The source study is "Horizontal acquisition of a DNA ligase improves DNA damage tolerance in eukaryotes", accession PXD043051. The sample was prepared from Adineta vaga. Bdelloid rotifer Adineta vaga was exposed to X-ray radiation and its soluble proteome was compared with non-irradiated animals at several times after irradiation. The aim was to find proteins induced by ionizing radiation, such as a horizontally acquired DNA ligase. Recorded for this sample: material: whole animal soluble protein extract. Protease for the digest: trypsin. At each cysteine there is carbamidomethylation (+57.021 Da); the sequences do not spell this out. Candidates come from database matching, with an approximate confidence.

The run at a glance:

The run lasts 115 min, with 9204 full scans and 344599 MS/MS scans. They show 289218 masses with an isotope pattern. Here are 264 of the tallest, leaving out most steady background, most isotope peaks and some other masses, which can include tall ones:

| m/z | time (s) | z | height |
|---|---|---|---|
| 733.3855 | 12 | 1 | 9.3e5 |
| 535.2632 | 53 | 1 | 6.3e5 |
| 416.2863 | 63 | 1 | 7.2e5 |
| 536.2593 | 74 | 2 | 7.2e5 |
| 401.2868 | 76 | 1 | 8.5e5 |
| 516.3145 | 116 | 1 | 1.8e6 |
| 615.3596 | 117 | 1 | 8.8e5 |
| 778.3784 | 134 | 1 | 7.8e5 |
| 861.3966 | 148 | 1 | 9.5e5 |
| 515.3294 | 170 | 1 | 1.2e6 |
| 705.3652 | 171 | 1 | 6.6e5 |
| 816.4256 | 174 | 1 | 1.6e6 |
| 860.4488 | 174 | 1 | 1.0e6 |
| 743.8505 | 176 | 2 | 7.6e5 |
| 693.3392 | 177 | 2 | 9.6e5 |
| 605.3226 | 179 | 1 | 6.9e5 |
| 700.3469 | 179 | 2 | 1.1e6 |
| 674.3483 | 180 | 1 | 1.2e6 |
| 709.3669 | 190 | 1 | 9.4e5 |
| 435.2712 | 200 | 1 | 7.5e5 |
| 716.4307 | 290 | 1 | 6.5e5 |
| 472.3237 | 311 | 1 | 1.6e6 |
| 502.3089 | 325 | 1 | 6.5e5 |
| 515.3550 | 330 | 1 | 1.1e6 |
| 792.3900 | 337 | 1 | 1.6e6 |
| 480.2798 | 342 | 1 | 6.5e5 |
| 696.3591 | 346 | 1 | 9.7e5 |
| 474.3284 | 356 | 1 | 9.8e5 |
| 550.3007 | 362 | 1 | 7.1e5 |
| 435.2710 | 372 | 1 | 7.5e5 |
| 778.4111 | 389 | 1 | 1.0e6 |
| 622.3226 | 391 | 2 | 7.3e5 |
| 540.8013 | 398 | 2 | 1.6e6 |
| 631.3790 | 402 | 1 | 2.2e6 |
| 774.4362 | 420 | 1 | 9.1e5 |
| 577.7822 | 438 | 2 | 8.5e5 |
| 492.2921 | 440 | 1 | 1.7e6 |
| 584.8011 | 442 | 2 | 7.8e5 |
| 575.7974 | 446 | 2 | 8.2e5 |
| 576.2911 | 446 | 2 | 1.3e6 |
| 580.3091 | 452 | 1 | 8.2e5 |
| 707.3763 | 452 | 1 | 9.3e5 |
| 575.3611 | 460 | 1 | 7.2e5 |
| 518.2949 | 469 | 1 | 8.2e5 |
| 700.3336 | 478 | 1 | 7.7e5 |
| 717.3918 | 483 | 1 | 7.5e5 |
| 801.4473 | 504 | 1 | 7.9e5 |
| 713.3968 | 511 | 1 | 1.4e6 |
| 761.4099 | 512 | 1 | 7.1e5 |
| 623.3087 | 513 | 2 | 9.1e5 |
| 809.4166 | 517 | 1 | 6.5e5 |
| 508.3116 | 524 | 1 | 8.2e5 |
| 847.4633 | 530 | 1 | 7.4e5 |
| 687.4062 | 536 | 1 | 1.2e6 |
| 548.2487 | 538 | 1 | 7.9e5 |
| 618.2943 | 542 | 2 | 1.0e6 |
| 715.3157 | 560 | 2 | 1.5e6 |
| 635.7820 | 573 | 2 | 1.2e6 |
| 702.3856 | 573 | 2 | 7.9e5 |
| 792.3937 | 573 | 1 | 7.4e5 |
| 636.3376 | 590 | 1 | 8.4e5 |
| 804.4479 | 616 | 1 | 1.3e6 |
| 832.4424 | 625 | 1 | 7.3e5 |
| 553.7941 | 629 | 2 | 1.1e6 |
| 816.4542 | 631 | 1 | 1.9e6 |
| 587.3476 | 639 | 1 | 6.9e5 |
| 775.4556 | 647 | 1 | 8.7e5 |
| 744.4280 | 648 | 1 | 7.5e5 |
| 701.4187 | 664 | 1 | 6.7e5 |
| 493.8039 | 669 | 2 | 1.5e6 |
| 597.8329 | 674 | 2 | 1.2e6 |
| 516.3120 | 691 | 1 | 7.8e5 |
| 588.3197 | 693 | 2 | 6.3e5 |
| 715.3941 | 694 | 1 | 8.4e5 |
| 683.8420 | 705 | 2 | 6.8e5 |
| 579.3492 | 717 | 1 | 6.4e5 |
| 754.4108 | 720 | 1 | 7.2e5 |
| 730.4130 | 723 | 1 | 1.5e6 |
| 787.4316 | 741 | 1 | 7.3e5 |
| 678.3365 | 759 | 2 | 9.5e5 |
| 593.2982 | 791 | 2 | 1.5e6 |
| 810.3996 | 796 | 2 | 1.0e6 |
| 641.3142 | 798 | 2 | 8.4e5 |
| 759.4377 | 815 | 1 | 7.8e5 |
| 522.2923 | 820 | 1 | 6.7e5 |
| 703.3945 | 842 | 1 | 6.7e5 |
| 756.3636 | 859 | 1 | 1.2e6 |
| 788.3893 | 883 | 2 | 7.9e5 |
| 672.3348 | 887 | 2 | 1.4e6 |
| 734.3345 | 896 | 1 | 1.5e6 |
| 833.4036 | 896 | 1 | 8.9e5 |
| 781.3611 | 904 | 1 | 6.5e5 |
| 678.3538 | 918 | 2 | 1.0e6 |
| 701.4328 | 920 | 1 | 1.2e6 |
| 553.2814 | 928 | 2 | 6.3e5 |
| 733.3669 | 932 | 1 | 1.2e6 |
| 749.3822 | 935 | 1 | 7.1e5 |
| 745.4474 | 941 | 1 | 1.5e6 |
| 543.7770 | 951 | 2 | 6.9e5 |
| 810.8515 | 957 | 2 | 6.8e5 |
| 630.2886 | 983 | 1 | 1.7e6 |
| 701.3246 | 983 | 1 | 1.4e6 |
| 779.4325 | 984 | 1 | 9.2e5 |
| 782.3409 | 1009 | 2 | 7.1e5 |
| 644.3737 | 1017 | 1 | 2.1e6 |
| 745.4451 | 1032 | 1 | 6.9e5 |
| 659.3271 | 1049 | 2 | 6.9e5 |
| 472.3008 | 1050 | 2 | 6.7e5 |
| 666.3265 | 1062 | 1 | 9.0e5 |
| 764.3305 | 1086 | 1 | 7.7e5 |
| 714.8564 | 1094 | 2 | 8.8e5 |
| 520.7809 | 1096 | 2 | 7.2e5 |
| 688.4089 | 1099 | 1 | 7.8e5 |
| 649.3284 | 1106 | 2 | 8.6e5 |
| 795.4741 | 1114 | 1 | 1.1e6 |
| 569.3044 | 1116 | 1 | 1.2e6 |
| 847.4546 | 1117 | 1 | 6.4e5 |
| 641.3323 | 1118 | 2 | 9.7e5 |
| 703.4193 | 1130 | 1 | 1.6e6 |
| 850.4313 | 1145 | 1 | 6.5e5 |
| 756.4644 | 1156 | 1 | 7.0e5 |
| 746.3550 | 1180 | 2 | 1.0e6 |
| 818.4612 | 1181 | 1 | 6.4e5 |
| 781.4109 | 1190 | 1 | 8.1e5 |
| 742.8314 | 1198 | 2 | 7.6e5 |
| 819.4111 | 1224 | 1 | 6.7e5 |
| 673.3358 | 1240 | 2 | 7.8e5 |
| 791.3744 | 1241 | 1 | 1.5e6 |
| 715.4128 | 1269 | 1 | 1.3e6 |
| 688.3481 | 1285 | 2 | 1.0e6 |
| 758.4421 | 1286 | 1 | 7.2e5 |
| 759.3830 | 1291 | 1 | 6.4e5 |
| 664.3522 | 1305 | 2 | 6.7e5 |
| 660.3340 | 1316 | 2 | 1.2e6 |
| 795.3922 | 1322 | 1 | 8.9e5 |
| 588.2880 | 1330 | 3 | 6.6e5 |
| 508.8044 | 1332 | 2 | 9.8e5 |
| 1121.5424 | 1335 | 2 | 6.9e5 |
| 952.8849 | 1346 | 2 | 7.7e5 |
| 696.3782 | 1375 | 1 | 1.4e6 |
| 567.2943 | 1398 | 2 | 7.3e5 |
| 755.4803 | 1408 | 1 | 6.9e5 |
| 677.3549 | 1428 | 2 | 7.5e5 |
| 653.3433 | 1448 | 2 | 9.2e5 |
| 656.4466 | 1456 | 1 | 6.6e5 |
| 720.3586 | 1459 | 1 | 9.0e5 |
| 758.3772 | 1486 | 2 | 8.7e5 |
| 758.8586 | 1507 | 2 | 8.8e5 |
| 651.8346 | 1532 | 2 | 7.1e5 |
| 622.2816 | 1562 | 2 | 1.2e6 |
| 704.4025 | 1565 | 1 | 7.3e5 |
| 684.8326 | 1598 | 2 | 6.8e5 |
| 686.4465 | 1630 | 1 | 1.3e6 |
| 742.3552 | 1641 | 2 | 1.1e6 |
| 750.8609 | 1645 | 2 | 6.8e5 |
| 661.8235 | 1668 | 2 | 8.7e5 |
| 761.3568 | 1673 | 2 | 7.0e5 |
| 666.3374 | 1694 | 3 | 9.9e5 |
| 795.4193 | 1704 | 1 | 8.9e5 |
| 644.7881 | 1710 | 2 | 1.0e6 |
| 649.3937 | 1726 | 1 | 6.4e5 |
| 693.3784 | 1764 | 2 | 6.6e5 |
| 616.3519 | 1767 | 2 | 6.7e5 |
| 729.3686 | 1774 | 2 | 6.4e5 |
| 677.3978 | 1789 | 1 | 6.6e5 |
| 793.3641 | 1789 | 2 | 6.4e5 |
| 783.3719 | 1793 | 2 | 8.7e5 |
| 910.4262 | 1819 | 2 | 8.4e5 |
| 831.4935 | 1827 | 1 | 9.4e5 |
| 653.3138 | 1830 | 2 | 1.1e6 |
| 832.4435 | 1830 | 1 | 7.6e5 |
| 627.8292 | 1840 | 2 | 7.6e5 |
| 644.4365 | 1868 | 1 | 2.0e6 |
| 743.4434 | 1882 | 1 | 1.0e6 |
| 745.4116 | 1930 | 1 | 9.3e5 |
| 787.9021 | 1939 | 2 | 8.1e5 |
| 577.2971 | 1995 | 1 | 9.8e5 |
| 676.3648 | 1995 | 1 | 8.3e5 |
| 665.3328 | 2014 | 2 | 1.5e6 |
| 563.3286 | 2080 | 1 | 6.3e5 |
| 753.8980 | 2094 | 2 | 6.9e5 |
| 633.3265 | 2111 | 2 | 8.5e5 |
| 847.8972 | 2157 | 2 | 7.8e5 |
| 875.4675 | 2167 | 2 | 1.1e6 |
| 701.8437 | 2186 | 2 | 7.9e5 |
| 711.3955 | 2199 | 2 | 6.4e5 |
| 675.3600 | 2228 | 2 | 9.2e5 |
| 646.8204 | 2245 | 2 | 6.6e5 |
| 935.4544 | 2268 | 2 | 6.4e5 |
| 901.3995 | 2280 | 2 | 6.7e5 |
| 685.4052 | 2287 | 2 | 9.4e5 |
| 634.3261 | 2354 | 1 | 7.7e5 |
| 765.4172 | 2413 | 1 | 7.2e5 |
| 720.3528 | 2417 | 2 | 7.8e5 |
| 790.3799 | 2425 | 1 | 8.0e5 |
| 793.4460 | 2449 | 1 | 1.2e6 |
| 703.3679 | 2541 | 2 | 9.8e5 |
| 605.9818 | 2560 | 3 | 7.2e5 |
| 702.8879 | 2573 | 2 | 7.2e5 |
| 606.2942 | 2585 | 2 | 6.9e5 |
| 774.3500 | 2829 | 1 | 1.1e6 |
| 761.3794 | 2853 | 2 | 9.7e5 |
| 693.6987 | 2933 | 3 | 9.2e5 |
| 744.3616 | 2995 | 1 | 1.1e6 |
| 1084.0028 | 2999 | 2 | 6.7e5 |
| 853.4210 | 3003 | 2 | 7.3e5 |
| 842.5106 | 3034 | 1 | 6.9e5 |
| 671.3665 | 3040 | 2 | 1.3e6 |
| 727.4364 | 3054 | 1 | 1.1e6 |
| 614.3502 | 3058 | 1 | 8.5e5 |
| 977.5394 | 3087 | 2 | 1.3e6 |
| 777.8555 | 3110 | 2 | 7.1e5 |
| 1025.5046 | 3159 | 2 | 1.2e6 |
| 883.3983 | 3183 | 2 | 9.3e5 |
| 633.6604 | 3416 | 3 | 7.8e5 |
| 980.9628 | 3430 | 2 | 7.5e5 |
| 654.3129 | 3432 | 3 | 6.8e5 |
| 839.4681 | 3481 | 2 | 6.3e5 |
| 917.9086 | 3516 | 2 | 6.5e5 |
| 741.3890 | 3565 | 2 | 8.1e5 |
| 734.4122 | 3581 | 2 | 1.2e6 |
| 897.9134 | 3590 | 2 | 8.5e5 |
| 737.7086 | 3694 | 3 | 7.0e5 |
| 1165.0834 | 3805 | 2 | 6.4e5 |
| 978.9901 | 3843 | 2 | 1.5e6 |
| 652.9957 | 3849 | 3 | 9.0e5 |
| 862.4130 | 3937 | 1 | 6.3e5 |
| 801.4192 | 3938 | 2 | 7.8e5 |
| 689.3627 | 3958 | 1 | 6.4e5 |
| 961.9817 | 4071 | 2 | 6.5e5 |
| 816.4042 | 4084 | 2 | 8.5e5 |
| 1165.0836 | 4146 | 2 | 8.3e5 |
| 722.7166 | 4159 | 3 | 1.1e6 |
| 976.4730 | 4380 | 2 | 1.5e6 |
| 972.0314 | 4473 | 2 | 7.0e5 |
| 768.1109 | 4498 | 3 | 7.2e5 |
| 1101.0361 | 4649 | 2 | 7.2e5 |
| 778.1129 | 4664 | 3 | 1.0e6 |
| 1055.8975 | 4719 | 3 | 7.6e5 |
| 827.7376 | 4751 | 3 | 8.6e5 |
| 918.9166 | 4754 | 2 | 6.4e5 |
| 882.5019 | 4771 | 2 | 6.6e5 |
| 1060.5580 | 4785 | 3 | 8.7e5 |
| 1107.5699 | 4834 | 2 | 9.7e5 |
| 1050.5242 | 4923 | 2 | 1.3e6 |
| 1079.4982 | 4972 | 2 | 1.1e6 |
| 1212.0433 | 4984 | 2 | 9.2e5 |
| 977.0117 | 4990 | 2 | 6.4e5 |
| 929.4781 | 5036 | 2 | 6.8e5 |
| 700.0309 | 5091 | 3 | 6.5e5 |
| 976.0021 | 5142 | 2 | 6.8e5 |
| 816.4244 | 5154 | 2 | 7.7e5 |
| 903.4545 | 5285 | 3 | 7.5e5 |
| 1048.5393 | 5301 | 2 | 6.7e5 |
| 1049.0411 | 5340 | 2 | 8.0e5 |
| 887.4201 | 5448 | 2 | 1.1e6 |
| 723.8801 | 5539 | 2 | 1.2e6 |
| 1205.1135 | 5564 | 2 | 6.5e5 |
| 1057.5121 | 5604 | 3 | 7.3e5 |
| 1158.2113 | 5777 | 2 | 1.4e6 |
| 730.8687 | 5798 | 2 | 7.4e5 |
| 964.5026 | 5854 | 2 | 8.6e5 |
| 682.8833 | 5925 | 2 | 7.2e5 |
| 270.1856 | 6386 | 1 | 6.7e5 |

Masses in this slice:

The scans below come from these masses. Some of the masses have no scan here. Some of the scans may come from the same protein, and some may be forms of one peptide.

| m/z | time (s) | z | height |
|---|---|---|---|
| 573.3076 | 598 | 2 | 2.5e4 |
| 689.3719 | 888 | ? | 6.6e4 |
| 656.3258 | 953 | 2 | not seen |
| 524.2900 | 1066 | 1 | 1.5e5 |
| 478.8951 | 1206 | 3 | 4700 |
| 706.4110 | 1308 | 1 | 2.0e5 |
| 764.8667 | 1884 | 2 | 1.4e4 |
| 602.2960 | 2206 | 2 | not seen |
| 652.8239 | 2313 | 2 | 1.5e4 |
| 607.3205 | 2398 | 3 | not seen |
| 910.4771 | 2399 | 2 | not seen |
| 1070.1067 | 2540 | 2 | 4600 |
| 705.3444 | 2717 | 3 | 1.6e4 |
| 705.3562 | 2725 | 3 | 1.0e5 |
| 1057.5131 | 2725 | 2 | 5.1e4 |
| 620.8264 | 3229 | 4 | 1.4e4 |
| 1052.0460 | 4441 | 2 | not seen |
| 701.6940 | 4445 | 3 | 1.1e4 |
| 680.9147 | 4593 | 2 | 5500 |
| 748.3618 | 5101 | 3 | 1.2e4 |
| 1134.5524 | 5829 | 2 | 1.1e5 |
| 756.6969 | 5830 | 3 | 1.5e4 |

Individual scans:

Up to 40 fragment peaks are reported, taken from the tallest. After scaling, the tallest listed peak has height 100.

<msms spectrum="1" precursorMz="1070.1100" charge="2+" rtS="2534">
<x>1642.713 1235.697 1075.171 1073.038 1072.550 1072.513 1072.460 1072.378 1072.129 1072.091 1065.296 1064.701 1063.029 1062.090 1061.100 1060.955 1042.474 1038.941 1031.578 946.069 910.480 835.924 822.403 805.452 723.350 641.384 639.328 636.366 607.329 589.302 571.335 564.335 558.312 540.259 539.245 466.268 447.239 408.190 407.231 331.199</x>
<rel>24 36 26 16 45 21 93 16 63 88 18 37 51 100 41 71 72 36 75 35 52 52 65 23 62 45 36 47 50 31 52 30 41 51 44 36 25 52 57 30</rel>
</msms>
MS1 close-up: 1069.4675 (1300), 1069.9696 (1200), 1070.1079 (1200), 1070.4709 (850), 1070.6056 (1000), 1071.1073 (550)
Peak annotations: none
Candidate: not identified

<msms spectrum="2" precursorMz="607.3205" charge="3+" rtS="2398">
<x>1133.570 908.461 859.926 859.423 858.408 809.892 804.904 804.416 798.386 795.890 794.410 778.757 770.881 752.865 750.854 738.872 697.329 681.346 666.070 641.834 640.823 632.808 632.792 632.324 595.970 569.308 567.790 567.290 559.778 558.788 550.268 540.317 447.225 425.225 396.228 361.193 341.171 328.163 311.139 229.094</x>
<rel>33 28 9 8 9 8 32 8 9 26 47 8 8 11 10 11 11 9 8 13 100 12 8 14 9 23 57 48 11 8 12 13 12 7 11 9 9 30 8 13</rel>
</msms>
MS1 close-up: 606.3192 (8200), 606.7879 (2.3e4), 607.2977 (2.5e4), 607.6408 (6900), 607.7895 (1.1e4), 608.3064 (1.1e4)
Peak annotations:
569.308 y5
794.410 y7
908.461 y8
1133.570 y10
567.290 y10++
640.823 y11++
540.317 b5
681.346 y12-H2O++
738.872 y13-NH3++
795.890 y14-NH3++
229.094 internal NN
328.163 internal VNN
567.790 y10++ iso1
Candidate: LVNNVFPQNPQHGLDK
Posterior probability: 90%
Protein: EFR3-like protein (EDS130_LOCUS12316, A0A814D967, Adineta ricciae)

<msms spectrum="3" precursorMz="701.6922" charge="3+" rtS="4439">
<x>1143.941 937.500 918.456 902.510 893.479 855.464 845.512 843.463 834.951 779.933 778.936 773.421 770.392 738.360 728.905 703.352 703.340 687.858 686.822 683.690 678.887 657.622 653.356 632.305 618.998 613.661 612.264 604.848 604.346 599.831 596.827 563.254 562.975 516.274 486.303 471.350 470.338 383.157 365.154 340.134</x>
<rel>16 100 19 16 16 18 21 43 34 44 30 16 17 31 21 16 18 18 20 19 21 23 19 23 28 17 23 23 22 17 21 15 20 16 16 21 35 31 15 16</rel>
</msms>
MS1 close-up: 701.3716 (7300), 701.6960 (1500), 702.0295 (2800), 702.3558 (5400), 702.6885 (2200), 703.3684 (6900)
Peak annotations:
470.338 y4
845.512 y7
604.346 y10++
778.936 y13++
893.479 y15++
604.848 y10++ iso1
Candidate: ETSTQTTFPHQLFDPLLK
Posterior probability: 90%
Protein: EFR3-like protein (EDS130_LOCUS12316, A0A814D967, Adineta ricciae)

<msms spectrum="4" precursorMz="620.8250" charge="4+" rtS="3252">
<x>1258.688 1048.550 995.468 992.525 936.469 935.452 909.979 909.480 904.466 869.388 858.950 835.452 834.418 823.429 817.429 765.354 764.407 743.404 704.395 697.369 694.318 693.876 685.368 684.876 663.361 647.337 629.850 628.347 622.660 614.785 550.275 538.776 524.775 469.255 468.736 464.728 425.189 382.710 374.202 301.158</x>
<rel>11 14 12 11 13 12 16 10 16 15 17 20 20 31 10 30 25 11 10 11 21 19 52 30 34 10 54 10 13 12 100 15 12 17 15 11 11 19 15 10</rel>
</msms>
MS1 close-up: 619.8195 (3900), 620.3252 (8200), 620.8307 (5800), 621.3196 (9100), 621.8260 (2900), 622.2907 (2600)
Peak annotations:
469.255 y4
697.369 y6
834.418 y7
935.452 y8
1048.550 y9
524.775 y9++
1258.688 y11
629.850 y11++
693.876 y12++
743.404 y13++
823.429 y14++
858.950 y15++
909.480 y16++
550.275 b5
663.361 b6
764.407 b7
382.710 b7++
835.452 b8
995.468 b9
684.876 y12-H2O++
685.368 y12-NH3++
817.429 b8-H2O
538.776 b10-H2O++
909.979 y16++ iso1
Candidate: AHLNNITACVQPILTHLDNHAK
Posterior probability: 99%
Protein: EFR3-like protein (EDS130_LOCUS12316, A0A814D967, Adineta ricciae)

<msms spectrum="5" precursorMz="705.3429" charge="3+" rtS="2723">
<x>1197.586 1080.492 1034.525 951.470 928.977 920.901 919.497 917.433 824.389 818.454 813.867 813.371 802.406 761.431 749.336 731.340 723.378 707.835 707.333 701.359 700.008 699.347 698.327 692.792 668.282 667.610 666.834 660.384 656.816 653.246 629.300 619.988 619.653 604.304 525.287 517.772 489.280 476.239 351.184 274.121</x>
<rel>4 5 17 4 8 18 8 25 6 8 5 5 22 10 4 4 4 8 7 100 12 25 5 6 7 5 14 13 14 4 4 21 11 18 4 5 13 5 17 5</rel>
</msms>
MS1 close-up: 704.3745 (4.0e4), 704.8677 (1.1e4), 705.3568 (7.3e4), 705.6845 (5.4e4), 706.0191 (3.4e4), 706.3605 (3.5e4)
Peak annotations:
489.280 y5
604.304 y6
701.359 y7
351.184 y7++
802.406 y8
917.433 y9
1080.492 y10
660.384 b6
761.431 b7
818.454 b8
919.497 b9
1034.525 b10
517.772 b10++
1197.586 b11
656.816 b12++
707.333 b13++
813.371 b15++
668.282 y13-H2O++
698.327 b13-H2O++
699.347 precursor-H2O+++
707.835 b13++ iso1
813.867 b15++ iso1
Candidate: LPHVNVTGTDYDTPDGTGVR
Posterior probability: 99%
Protein: UDP-glucose 4-epimerase (IZO911_LOCUS9135, A0A814R5U6, Adineta steineri)

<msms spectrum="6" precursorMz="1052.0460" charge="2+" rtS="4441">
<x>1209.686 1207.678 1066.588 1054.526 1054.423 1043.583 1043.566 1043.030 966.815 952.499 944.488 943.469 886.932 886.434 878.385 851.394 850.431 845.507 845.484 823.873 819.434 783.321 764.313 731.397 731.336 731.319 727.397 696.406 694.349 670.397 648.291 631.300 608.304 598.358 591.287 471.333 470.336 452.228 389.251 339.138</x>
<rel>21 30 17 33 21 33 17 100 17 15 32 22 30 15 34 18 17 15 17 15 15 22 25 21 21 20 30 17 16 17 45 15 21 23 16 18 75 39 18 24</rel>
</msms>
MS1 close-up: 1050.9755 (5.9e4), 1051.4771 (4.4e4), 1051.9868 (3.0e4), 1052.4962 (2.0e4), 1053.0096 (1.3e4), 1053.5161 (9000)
Peak annotations:
470.336 y4
845.507 y7
1207.678 y10
648.291 b6
731.319 b7-H2O
878.385 b8-H2O
1043.030 precursor-H2O++
Candidate: ETSTQTTFPHQLFDPLLK
Posterior probability: 60%
Protein: EFR3-like protein (EDS130_LOCUS12316, A0A814D967, Adineta ricciae), if the peptide is right

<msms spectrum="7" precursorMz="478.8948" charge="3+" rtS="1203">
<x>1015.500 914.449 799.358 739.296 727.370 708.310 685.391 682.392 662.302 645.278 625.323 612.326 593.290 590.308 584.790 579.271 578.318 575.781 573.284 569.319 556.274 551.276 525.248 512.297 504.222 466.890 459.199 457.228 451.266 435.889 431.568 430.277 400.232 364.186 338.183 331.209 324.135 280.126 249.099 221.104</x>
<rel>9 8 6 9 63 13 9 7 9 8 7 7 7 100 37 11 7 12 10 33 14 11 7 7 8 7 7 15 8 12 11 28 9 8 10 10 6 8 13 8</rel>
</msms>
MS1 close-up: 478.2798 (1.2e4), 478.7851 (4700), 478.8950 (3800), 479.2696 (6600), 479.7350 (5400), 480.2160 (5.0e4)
Peak annotations: none
Candidate: no peptide assigned

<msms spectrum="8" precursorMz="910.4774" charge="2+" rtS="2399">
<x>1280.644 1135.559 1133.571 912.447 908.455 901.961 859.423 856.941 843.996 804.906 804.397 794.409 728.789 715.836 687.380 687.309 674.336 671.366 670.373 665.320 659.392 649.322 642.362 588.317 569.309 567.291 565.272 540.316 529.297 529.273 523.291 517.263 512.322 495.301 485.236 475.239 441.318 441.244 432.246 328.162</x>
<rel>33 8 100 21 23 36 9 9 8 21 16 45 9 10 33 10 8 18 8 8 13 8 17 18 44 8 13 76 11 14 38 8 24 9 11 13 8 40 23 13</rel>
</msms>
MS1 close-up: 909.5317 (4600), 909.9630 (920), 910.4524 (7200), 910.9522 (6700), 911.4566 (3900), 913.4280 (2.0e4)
Same neutral mass as scan 2, in a different charge state and at about the same time. Shared peaks include that scan's b5, y5, y7, y8, y10 and y10++.
Peak annotations:
432.246 y4
569.309 y5
794.409 y7
908.455 y8
1133.571 y10
567.291 y10++
1280.644 y11
804.397 y14++
441.244 b4
540.316 b5
687.380 b6
523.291 b5-NH3
512.322 a5
659.392 a6
901.961 precursor-NH3++
328.162 internal VNN
565.272 internal PQNPQ
Candidate: LVNNVFPQNPQHGLDK
Posterior probability: 99%
Protein: EFR3-like protein (EDS130_LOCUS12316, A0A814D967, Adineta ricciae)

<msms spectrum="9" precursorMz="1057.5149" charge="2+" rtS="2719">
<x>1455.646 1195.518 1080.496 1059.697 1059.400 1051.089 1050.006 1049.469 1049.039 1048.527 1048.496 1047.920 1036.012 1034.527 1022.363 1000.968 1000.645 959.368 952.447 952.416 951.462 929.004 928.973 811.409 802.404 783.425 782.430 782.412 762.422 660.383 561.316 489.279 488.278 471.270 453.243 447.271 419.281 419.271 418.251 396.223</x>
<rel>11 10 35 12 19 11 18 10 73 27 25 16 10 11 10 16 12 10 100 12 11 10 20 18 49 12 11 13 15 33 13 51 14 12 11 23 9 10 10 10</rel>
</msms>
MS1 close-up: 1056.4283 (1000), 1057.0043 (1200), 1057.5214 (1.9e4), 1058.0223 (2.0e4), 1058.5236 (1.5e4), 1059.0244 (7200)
Same neutral mass as scan 5, at another charge and at about the same time. The peaks in common include scan 5's b6, b10, y5, y8 and y10.
Peak annotations:
489.279 y5
802.404 y8
1080.496 y10
1195.518 y11
952.447 y18++
1000.968 y19++
447.271 b4
561.316 b5
660.383 b6
1034.527 b10
471.270 y5-H2O
1048.496 precursor-H2O++
Candidate: LPHVNVTGTDYDTPDGTGVR
Posterior probability: 90%
Protein: UDP-glucose 4-epimerase (IZO911_LOCUS9135, A0A814R5U6, Adineta steineri)

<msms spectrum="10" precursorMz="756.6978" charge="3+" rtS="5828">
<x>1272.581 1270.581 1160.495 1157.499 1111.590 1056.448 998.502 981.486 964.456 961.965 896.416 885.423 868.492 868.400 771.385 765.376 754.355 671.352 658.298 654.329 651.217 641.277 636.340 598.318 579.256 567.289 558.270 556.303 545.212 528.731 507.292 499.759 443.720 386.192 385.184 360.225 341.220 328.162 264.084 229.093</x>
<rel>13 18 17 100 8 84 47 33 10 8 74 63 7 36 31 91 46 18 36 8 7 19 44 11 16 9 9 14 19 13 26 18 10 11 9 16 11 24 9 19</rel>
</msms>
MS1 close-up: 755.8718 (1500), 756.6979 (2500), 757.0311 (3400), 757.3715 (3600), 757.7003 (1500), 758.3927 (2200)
Peak annotations:
360.225 y3
507.292 y4
636.340 y5
765.376 y6
896.416 y7
1056.448 y8
528.731 y8++
1157.499 y9
579.256 y9++
1270.581 y10
229.093 b2
328.162 b3
385.184 b4
545.212 b5
658.298 b6
771.385 b7
885.423 b8
998.502 b9
1111.590 b10
961.965 y16-H2O++
641.277 b6-NH3
754.355 b7-NH3
868.400 b8-NH3
981.486 b9-NH3
341.220 internal LLN
Candidate: NNVGCLLNLLTCMEEFNVK
Posterior probability: 99%
Protein: UDP-glucose 4-epimerase (IZO911_LOCUS9135, A0A814R5U6, Adineta steineri)

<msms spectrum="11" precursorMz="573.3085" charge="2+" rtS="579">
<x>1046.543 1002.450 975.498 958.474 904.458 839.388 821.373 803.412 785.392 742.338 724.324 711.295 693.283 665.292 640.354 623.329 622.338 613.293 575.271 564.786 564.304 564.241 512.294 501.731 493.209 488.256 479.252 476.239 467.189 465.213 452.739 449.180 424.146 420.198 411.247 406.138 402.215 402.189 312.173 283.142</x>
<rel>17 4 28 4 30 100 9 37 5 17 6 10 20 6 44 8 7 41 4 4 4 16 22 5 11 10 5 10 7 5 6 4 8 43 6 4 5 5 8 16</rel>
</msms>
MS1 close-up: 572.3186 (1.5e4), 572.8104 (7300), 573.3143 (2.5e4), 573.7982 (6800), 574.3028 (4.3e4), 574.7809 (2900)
Peak annotations:
312.173 y2
411.247 y3
512.294 y4
640.354 y5
803.412 y6
402.215 y6++
904.458 y7
452.739 y7++
975.498 y8
488.256 y8++
1046.543 y9
622.338 y5-H2O
623.329 y5-NH3
785.392 y6-H2O
958.474 y8-NH3
479.252 y8-H2O++
564.304 precursor-H2O++
564.786 precursor-NH3++
Candidate: VAATYQTVHR
Posterior probability: 99%
Protein: EFR3-like protein (EDS130_LOCUS12316, A0A814D967, Adineta ricciae)

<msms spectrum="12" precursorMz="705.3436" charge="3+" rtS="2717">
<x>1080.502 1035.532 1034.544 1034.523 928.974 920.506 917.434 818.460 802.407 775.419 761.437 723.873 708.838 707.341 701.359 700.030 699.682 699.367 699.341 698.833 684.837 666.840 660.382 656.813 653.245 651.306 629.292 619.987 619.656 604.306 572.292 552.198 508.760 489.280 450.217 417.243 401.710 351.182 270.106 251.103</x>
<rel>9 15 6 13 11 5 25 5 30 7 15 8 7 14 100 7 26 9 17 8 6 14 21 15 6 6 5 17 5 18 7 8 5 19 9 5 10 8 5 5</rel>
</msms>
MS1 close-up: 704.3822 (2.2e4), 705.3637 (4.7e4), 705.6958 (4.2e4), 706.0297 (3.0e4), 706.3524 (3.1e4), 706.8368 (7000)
The same precursor as scan 5 and at about the same time. The peaks in common include scan 5's b13++, y5, y6, y7, y7++, y8, y9 and y10.
Peak annotations:
489.280 y5
604.306 y6
701.359 y7
351.182 y7++
802.407 y8
401.710 y8++
917.434 y9
1080.502 y10
660.382 b6
761.437 b7
818.460 b8
1034.523 b10
656.813 b12++
707.341 b13++
450.217 y9-H2O++
508.760 b10-H2O++
698.833 b13-NH3++
699.341 precursor-H2O+++
699.682 precursor-H2O+++ iso1
1035.532 b10 iso1
Candidate: LPHVNVTGTDYDTPDGTGVR
Posterior probability: 90%
Protein: UDP-glucose 4-epimerase (IZO911_LOCUS9135, A0A814R5U6, Adineta steineri)

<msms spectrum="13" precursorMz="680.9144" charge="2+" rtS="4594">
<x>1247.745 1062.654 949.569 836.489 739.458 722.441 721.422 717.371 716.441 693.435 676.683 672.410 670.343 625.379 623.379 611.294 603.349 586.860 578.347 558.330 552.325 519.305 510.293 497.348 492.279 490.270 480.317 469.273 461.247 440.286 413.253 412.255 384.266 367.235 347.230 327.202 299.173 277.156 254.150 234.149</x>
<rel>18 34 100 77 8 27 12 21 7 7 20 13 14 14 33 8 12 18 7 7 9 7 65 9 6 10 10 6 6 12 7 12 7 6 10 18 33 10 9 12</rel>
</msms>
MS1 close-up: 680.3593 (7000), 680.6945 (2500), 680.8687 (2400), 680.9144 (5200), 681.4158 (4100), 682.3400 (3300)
Peak annotations:
234.149 y2
347.230 y3
510.293 y4
623.379 y5
722.441 y6
836.489 y7
949.569 y8
1062.654 y9
1247.745 y11
299.173 b3
412.255 b4
492.279 y4-H2O
586.860 y10-H2O++
721.422 b7-NH3
672.410 precursor-NH3++
277.156 internal LY
327.202 internal LNV
440.286 internal LLNV
490.270 internal NVLY
Candidate: IGQLLNVLYLSK
Posterior probability: 99%
Protein: EFR3-like protein (EDS130_LOCUS12316, A0A814D967, Adineta ricciae)

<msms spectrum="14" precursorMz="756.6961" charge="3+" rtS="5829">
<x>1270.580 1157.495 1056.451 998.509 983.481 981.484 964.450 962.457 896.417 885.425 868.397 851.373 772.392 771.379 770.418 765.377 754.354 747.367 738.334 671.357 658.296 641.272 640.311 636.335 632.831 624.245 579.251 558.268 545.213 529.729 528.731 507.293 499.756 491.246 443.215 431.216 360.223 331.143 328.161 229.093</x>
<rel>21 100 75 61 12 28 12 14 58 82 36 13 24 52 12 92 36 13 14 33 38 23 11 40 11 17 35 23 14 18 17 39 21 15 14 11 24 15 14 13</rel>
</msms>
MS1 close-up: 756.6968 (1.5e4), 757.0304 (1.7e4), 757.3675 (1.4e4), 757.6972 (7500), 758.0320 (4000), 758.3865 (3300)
The same precursor as scan 10 and at about the same time. Recurring here: scan 10's y5, y6, y7, y8, y8++, y9, y9++ and y10.
Peak annotations:
360.223 y3
507.293 y4
636.335 y5
765.377 y6
896.417 y7
1056.451 y8
528.731 y8++
1157.495 y9
579.251 y9++
1270.580 y10
229.093 b2
328.161 b3
545.213 b5
658.296 b6
771.379 b7
885.425 b8
998.509 b9
747.367 y6-H2O
962.457 y16-NH3++
641.272 b6-NH3
754.354 b7-NH3
868.397 b8-NH3
981.484 b9-NH3
331.143 internal GCL
Candidate: NNVGCLLNLLTCMEEFNVK
Posterior probability: 99%
Protein: UDP-glucose 4-epimerase (IZO911_LOCUS9135, A0A814R5U6, Adineta steineri)

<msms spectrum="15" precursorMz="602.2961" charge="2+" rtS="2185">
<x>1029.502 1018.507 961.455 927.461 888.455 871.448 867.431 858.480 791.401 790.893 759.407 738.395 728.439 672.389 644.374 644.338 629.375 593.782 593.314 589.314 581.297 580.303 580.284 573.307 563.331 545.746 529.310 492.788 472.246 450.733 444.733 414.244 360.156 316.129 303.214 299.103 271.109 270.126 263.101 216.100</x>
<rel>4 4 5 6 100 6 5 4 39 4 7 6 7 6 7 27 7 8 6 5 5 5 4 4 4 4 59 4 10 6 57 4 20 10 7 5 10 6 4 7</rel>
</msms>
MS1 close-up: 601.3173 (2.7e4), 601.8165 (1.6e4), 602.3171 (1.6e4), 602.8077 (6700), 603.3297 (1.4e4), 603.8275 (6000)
Peak annotations:
303.214 y2
529.310 y4
644.338 y5
791.401 y6
888.455 y7
444.733 y7++
316.129 b2
414.244 y3-H2O
593.782 precursor-NH3++
263.101 internal FD
360.156 internal PFD
Candidate: WEPFDPEKR
Posterior probability: 99%
Protein: a variant or close relative of FAM50A/XAP5 C-terminal domain-containing protein (EDS130_LOCUS19078, A0A813RSS8, Adineta ricciae)

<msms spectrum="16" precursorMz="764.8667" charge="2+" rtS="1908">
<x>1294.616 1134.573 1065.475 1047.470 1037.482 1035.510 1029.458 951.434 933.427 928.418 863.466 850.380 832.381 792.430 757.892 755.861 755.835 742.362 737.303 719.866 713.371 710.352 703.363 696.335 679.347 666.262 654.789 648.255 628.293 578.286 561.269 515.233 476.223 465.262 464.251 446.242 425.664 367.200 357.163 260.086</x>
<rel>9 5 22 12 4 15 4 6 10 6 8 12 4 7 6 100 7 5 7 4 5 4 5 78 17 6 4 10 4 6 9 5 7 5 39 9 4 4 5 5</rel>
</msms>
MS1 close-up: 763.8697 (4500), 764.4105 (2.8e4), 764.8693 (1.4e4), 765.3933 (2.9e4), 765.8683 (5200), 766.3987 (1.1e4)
Peak annotations:
367.200 y3
464.251 y4
578.286 y5
679.347 y6
792.430 y7
863.466 y8
1035.510 y10
1134.573 y11
1294.616 y12
696.335 y13++
666.262 b6
737.303 b7
850.380 b8
951.434 b9
476.223 b9++
1065.475 b10
446.242 y4-H2O
561.269 y5-NH3
648.255 b6-H2O
832.381 b8-H2O
933.427 b9-H2O
1047.470 b10-H2O
654.789 b12-NH3++
1037.482 a10
755.861 precursor-H2O++
Candidate: HPCVGDAITNPYGK
Posterior probability: 99%
Protein: UDP-glucose 4-epimerase (IZO911_LOCUS9135, A0A814R5U6, Adineta steineri)

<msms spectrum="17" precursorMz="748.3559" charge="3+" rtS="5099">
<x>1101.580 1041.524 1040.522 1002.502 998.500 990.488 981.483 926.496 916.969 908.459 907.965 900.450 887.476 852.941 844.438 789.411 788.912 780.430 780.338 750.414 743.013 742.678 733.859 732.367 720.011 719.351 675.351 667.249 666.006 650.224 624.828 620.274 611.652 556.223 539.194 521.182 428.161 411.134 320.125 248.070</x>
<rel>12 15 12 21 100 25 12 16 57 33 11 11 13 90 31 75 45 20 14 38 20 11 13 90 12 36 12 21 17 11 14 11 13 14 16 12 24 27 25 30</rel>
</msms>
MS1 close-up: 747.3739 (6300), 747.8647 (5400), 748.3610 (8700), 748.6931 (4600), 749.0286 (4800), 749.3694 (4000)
Peak annotations:
750.414 y6
887.476 y7
1002.502 y8
1101.580 y9
624.828 y10++
675.351 y11++
732.367 y12++
788.912 y13++
852.941 y14++
916.969 y15++
611.652 y15+++
998.500 y16++
666.006 y16+++
719.351 y17+++
248.070 b2
411.134 b3
539.194 b4
667.249 b5
780.338 b6
844.438 y14-NH3++
907.965 y15-H2O++
908.459 y15-NH3++
521.182 b4-H2O
650.224 b5-NH3
742.678 precursor-NH3+++
743.013 precursor-NH3+++ iso1
789.411 y13++ iso1
Candidate: SCYQQLNTFVDHYLDALR
Posterior probability: 99%
Protein: EFR3-like protein (EDS130_LOCUS12316, A0A814D967, Adineta ricciae)

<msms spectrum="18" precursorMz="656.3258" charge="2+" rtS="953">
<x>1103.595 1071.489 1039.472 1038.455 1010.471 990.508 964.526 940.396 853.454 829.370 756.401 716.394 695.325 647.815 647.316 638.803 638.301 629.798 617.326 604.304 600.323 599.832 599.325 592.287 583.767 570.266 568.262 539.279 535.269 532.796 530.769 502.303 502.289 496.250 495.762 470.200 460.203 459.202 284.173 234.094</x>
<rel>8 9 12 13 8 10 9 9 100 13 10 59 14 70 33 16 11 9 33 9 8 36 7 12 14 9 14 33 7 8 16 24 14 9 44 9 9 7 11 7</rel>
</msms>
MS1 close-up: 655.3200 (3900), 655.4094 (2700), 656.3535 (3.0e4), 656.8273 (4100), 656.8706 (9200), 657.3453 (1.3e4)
Peak annotations:
502.303 y4
617.326 y5
716.394 y6
853.454 y7
990.508 y8
495.762 y8++
539.279 y9++
459.202 b4
695.325 b6
470.200 b8++
1038.455 b9
599.325 y5-H2O
530.769 y9-NH3++
604.304 y10-NH3++
1010.471 a9
647.316 precursor-H2O++
647.815 precursor-NH3++
Candidate: SFSHHVDEVVR
Posterior probability: 99%
Protein: EFR3-like protein (EDS130_LOCUS12316, A0A814D967, Adineta ricciae)

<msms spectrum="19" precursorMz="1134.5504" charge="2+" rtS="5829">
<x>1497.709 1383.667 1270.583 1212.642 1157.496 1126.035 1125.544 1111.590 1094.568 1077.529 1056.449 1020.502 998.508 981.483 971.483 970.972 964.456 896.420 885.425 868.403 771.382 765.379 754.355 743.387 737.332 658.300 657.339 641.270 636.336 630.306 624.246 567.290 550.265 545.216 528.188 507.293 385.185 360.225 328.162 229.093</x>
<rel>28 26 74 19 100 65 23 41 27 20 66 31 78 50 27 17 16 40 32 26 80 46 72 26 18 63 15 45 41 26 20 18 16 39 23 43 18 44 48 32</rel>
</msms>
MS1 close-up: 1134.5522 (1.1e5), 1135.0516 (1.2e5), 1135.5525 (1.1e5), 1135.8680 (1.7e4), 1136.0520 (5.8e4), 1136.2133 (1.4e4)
The same neutral mass as scan 10, at another charge and at about the same time. The peaks in common include that scan's y3, y4, y5, y6, y7, y8, y9 and y10.
Peak annotations:
360.225 y3
507.293 y4
636.336 y5
765.379 y6
896.420 y7
1056.449 y8
1157.496 y9
1270.583 y10
1383.667 y11
1497.709 y12
970.972 y16++
1020.502 y17++
1077.529 y18++
229.093 b2
328.162 b3
385.185 b4
545.216 b5
658.300 b6
771.382 b7
885.425 b8
998.508 b9
1111.590 b10
1212.642 b11
528.188 b5-NH3
641.270 b6-NH3
754.355 b7-NH3
868.403 b8-NH3
981.483 b9-NH3
1094.568 b10-NH3
630.306 a6
743.387 a7
1125.544 precursor-H2O++
1126.035 precursor-NH3++
Candidate: NNVGCLLNLLTCMEEFNVK
Posterior probability: 99%
Protein: UDP-glucose 4-epimerase (IZO911_LOCUS9135, A0A814R5U6, Adineta steineri)

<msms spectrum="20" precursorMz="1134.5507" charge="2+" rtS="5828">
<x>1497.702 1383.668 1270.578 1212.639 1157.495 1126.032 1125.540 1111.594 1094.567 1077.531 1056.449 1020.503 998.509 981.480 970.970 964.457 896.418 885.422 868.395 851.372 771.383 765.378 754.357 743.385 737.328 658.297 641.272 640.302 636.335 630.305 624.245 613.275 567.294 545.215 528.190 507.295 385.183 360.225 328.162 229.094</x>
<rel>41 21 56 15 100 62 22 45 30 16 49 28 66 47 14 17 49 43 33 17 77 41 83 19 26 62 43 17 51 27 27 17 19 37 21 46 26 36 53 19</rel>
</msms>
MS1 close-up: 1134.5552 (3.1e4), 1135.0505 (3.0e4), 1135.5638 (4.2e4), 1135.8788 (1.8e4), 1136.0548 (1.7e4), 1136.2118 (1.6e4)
The same precursor as scan 19 and at about the same time. The peaks in common include that scan's y8, y9, y10, y11, y12, y16++, y17++ and y18++.
Peak annotations:
360.225 y3
507.295 y4
636.335 y5
765.378 y6
896.418 y7
1056.449 y8
1157.495 y9
1270.578 y10
1383.668 y11
1497.702 y12
970.970 y16++
1020.503 y17++
1077.531 y18++
229.094 b2
328.162 b3
385.183 b4
545.215 b5
658.297 b6
771.383 b7
885.422 b8
998.509 b9
1111.594 b10
1212.639 b11
528.190 b5-NH3
641.272 b6-NH3
754.357 b7-NH3
868.395 b8-NH3
981.480 b9-NH3
1094.567 b10-NH3
630.305 a6
743.385 a7
1125.540 precursor-H2O++
1126.032 precursor-NH3++
Candidate: NNVGCLLNLLTCMEEFNVK
Posterior probability: 99%
Protein: UDP-glucose 4-epimerase (IZO911_LOCUS9135, A0A814R5U6, Adineta steineri)

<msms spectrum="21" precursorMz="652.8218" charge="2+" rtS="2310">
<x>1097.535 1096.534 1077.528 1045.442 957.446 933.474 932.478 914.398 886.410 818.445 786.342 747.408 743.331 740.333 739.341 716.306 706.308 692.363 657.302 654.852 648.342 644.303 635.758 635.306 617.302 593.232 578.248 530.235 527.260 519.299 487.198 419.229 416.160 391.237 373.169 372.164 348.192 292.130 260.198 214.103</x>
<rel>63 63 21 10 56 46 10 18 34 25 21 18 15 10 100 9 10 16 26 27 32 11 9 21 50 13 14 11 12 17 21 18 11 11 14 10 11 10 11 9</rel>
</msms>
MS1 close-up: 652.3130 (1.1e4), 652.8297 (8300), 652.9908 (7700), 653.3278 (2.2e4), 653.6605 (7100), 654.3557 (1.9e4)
Peak annotations:
260.198 y2
391.237 y3
519.299 y4
648.342 y5
747.408 y6
818.445 y7
933.474 y8
1096.534 y9
617.302 y10++
372.164 b3
487.198 b4
657.302 b6
786.342 b7
914.398 b8
1045.442 b9
886.410 a8
644.303 precursor-NH3++
416.160 internal HYD
1097.535 y9 iso1
Candidate: AHYDAVEQMLK
Posterior probability: 99%
Protein: FAM50A/XAP5 C-terminal domain-containing protein (EDS130_LOCUS19078, A0A813RSS8, Adineta ricciae)

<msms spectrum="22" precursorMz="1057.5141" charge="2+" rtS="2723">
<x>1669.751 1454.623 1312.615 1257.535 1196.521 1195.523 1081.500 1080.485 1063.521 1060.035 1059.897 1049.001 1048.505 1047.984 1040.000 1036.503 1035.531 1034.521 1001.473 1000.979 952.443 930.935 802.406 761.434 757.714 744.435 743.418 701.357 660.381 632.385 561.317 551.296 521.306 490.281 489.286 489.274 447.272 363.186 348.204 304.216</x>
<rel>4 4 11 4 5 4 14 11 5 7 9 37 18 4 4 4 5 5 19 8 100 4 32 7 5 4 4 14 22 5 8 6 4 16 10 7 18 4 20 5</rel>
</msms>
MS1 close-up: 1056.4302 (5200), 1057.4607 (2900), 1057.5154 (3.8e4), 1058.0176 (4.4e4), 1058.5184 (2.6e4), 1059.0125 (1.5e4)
Same precursor as scan 9 and at about the same time. The peaks in common include scan 9's b6, b10, y5, y8, y10, y11, y18++ and y19++.
Peak annotations:
489.274 y5
701.357 y7
802.406 y8
1080.485 y10
1195.523 y11
1454.623 y14
952.443 y18++
1000.979 y19++
348.204 b3
447.272 b4
561.317 b5
660.381 b6
761.434 b7
1034.521 b10
1312.615 b12
743.418 b7-H2O
632.385 a6
1048.505 precursor-H2O++
1049.001 precursor-NH3++
1035.531 b10 iso1
1196.521 y11 iso1
Candidate: LPHVNVTGTDYDTPDGTGVR
Posterior probability: 99%
Protein: UDP-glucose 4-epimerase (IZO911_LOCUS9135, A0A814R5U6, Adineta steineri)

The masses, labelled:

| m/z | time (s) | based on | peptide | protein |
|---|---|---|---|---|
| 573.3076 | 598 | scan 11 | VAATYQTVHR | EFR3-like protein (A0A814D967) |
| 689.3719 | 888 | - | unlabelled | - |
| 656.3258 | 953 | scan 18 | SFSHHVDEVVR | EFR3-like protein (A0A814D967) |
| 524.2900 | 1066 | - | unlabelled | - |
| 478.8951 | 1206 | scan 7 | unlabelled | - |
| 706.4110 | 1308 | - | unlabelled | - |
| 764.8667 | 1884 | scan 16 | HPCVGDAITNPYGK | UDP-glucose 4-epimerase (A0A814R5U6) |
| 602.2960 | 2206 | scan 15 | WEPFDPEKR | a variant or close relative of FAM50A/XAP5 C-terminal domain-containing protein (A0A813RSS8) |
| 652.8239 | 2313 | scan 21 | AHYDAVEQMLK | FAM50A/XAP5 C-terminal domain-containing protein (A0A813RSS8) |
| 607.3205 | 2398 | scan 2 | LVNNVFPQNPQHGLDK | EFR3-like protein (A0A814D967) |
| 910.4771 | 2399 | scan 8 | LVNNVFPQNPQHGLDK | EFR3-like protein (A0A814D967) |
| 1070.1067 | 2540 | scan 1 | unlabelled | - |
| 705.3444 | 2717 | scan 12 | LPHVNVTGTDYDTPDGTGVR | UDP-glucose 4-epimerase (A0A814R5U6) |
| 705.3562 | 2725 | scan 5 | LPHVNVTGTDYDTPDGTGVR | UDP-glucose 4-epimerase (A0A814R5U6) |
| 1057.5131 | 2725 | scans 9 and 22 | LPHVNVTGTDYDTPDGTGVR | UDP-glucose 4-epimerase (A0A814R5U6) |
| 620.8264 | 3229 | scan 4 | AHLNNITACVQPILTHLDNHAK | EFR3-like protein (A0A814D967) |
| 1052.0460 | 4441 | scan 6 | ETSTQTTFPHQLFDPLLK (uncertain) | EFR3-like protein (A0A814D967), if the peptide is right |
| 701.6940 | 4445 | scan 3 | ETSTQTTFPHQLFDPLLK | EFR3-like protein (A0A814D967) |
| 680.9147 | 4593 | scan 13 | IGQLLNVLYLSK | EFR3-like protein (A0A814D967) |
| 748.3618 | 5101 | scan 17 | SCYQQLNTFVDHYLDALR | EFR3-like protein (A0A814D967) |
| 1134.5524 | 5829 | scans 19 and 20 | NNVGCLLNLLTCMEEFNVK | UDP-glucose 4-epimerase (A0A814R5U6) |
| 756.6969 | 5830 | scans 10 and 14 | NNVGCLLNLLTCMEEFNVK | UDP-glucose 4-epimerase (A0A814R5U6) |

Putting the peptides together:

- Scans 2, 3, 4, 8, 11, 13, 17 and 18: 7 peptides of EFR3-like protein (EDS130_LOCUS12316, A0A814D967, Adineta ricciae). These scans cover residues 22-37, 90-107, 263-284, 453-462, 464-481, 644-654 and 805-816 of its 861 residues. Scan 6 may belong here too.
- Scans 5, 9, 10, 12, 14, 16, 19, 20 and 22: 3 peptides of UDP-glucose 4-epimerase (IZO911_LOCUS9135, A0A814R5U6, Adineta steineri). These scans cover residues 109-127, 150-163 and 224-243 of its 349 residues.
- Scans 15 and 21: 2 peptides of FAM50A/XAP5 C-terminal domain-containing protein (EDS130_LOCUS19078, A0A813RSS8, Adineta ricciae) or of its close relatives.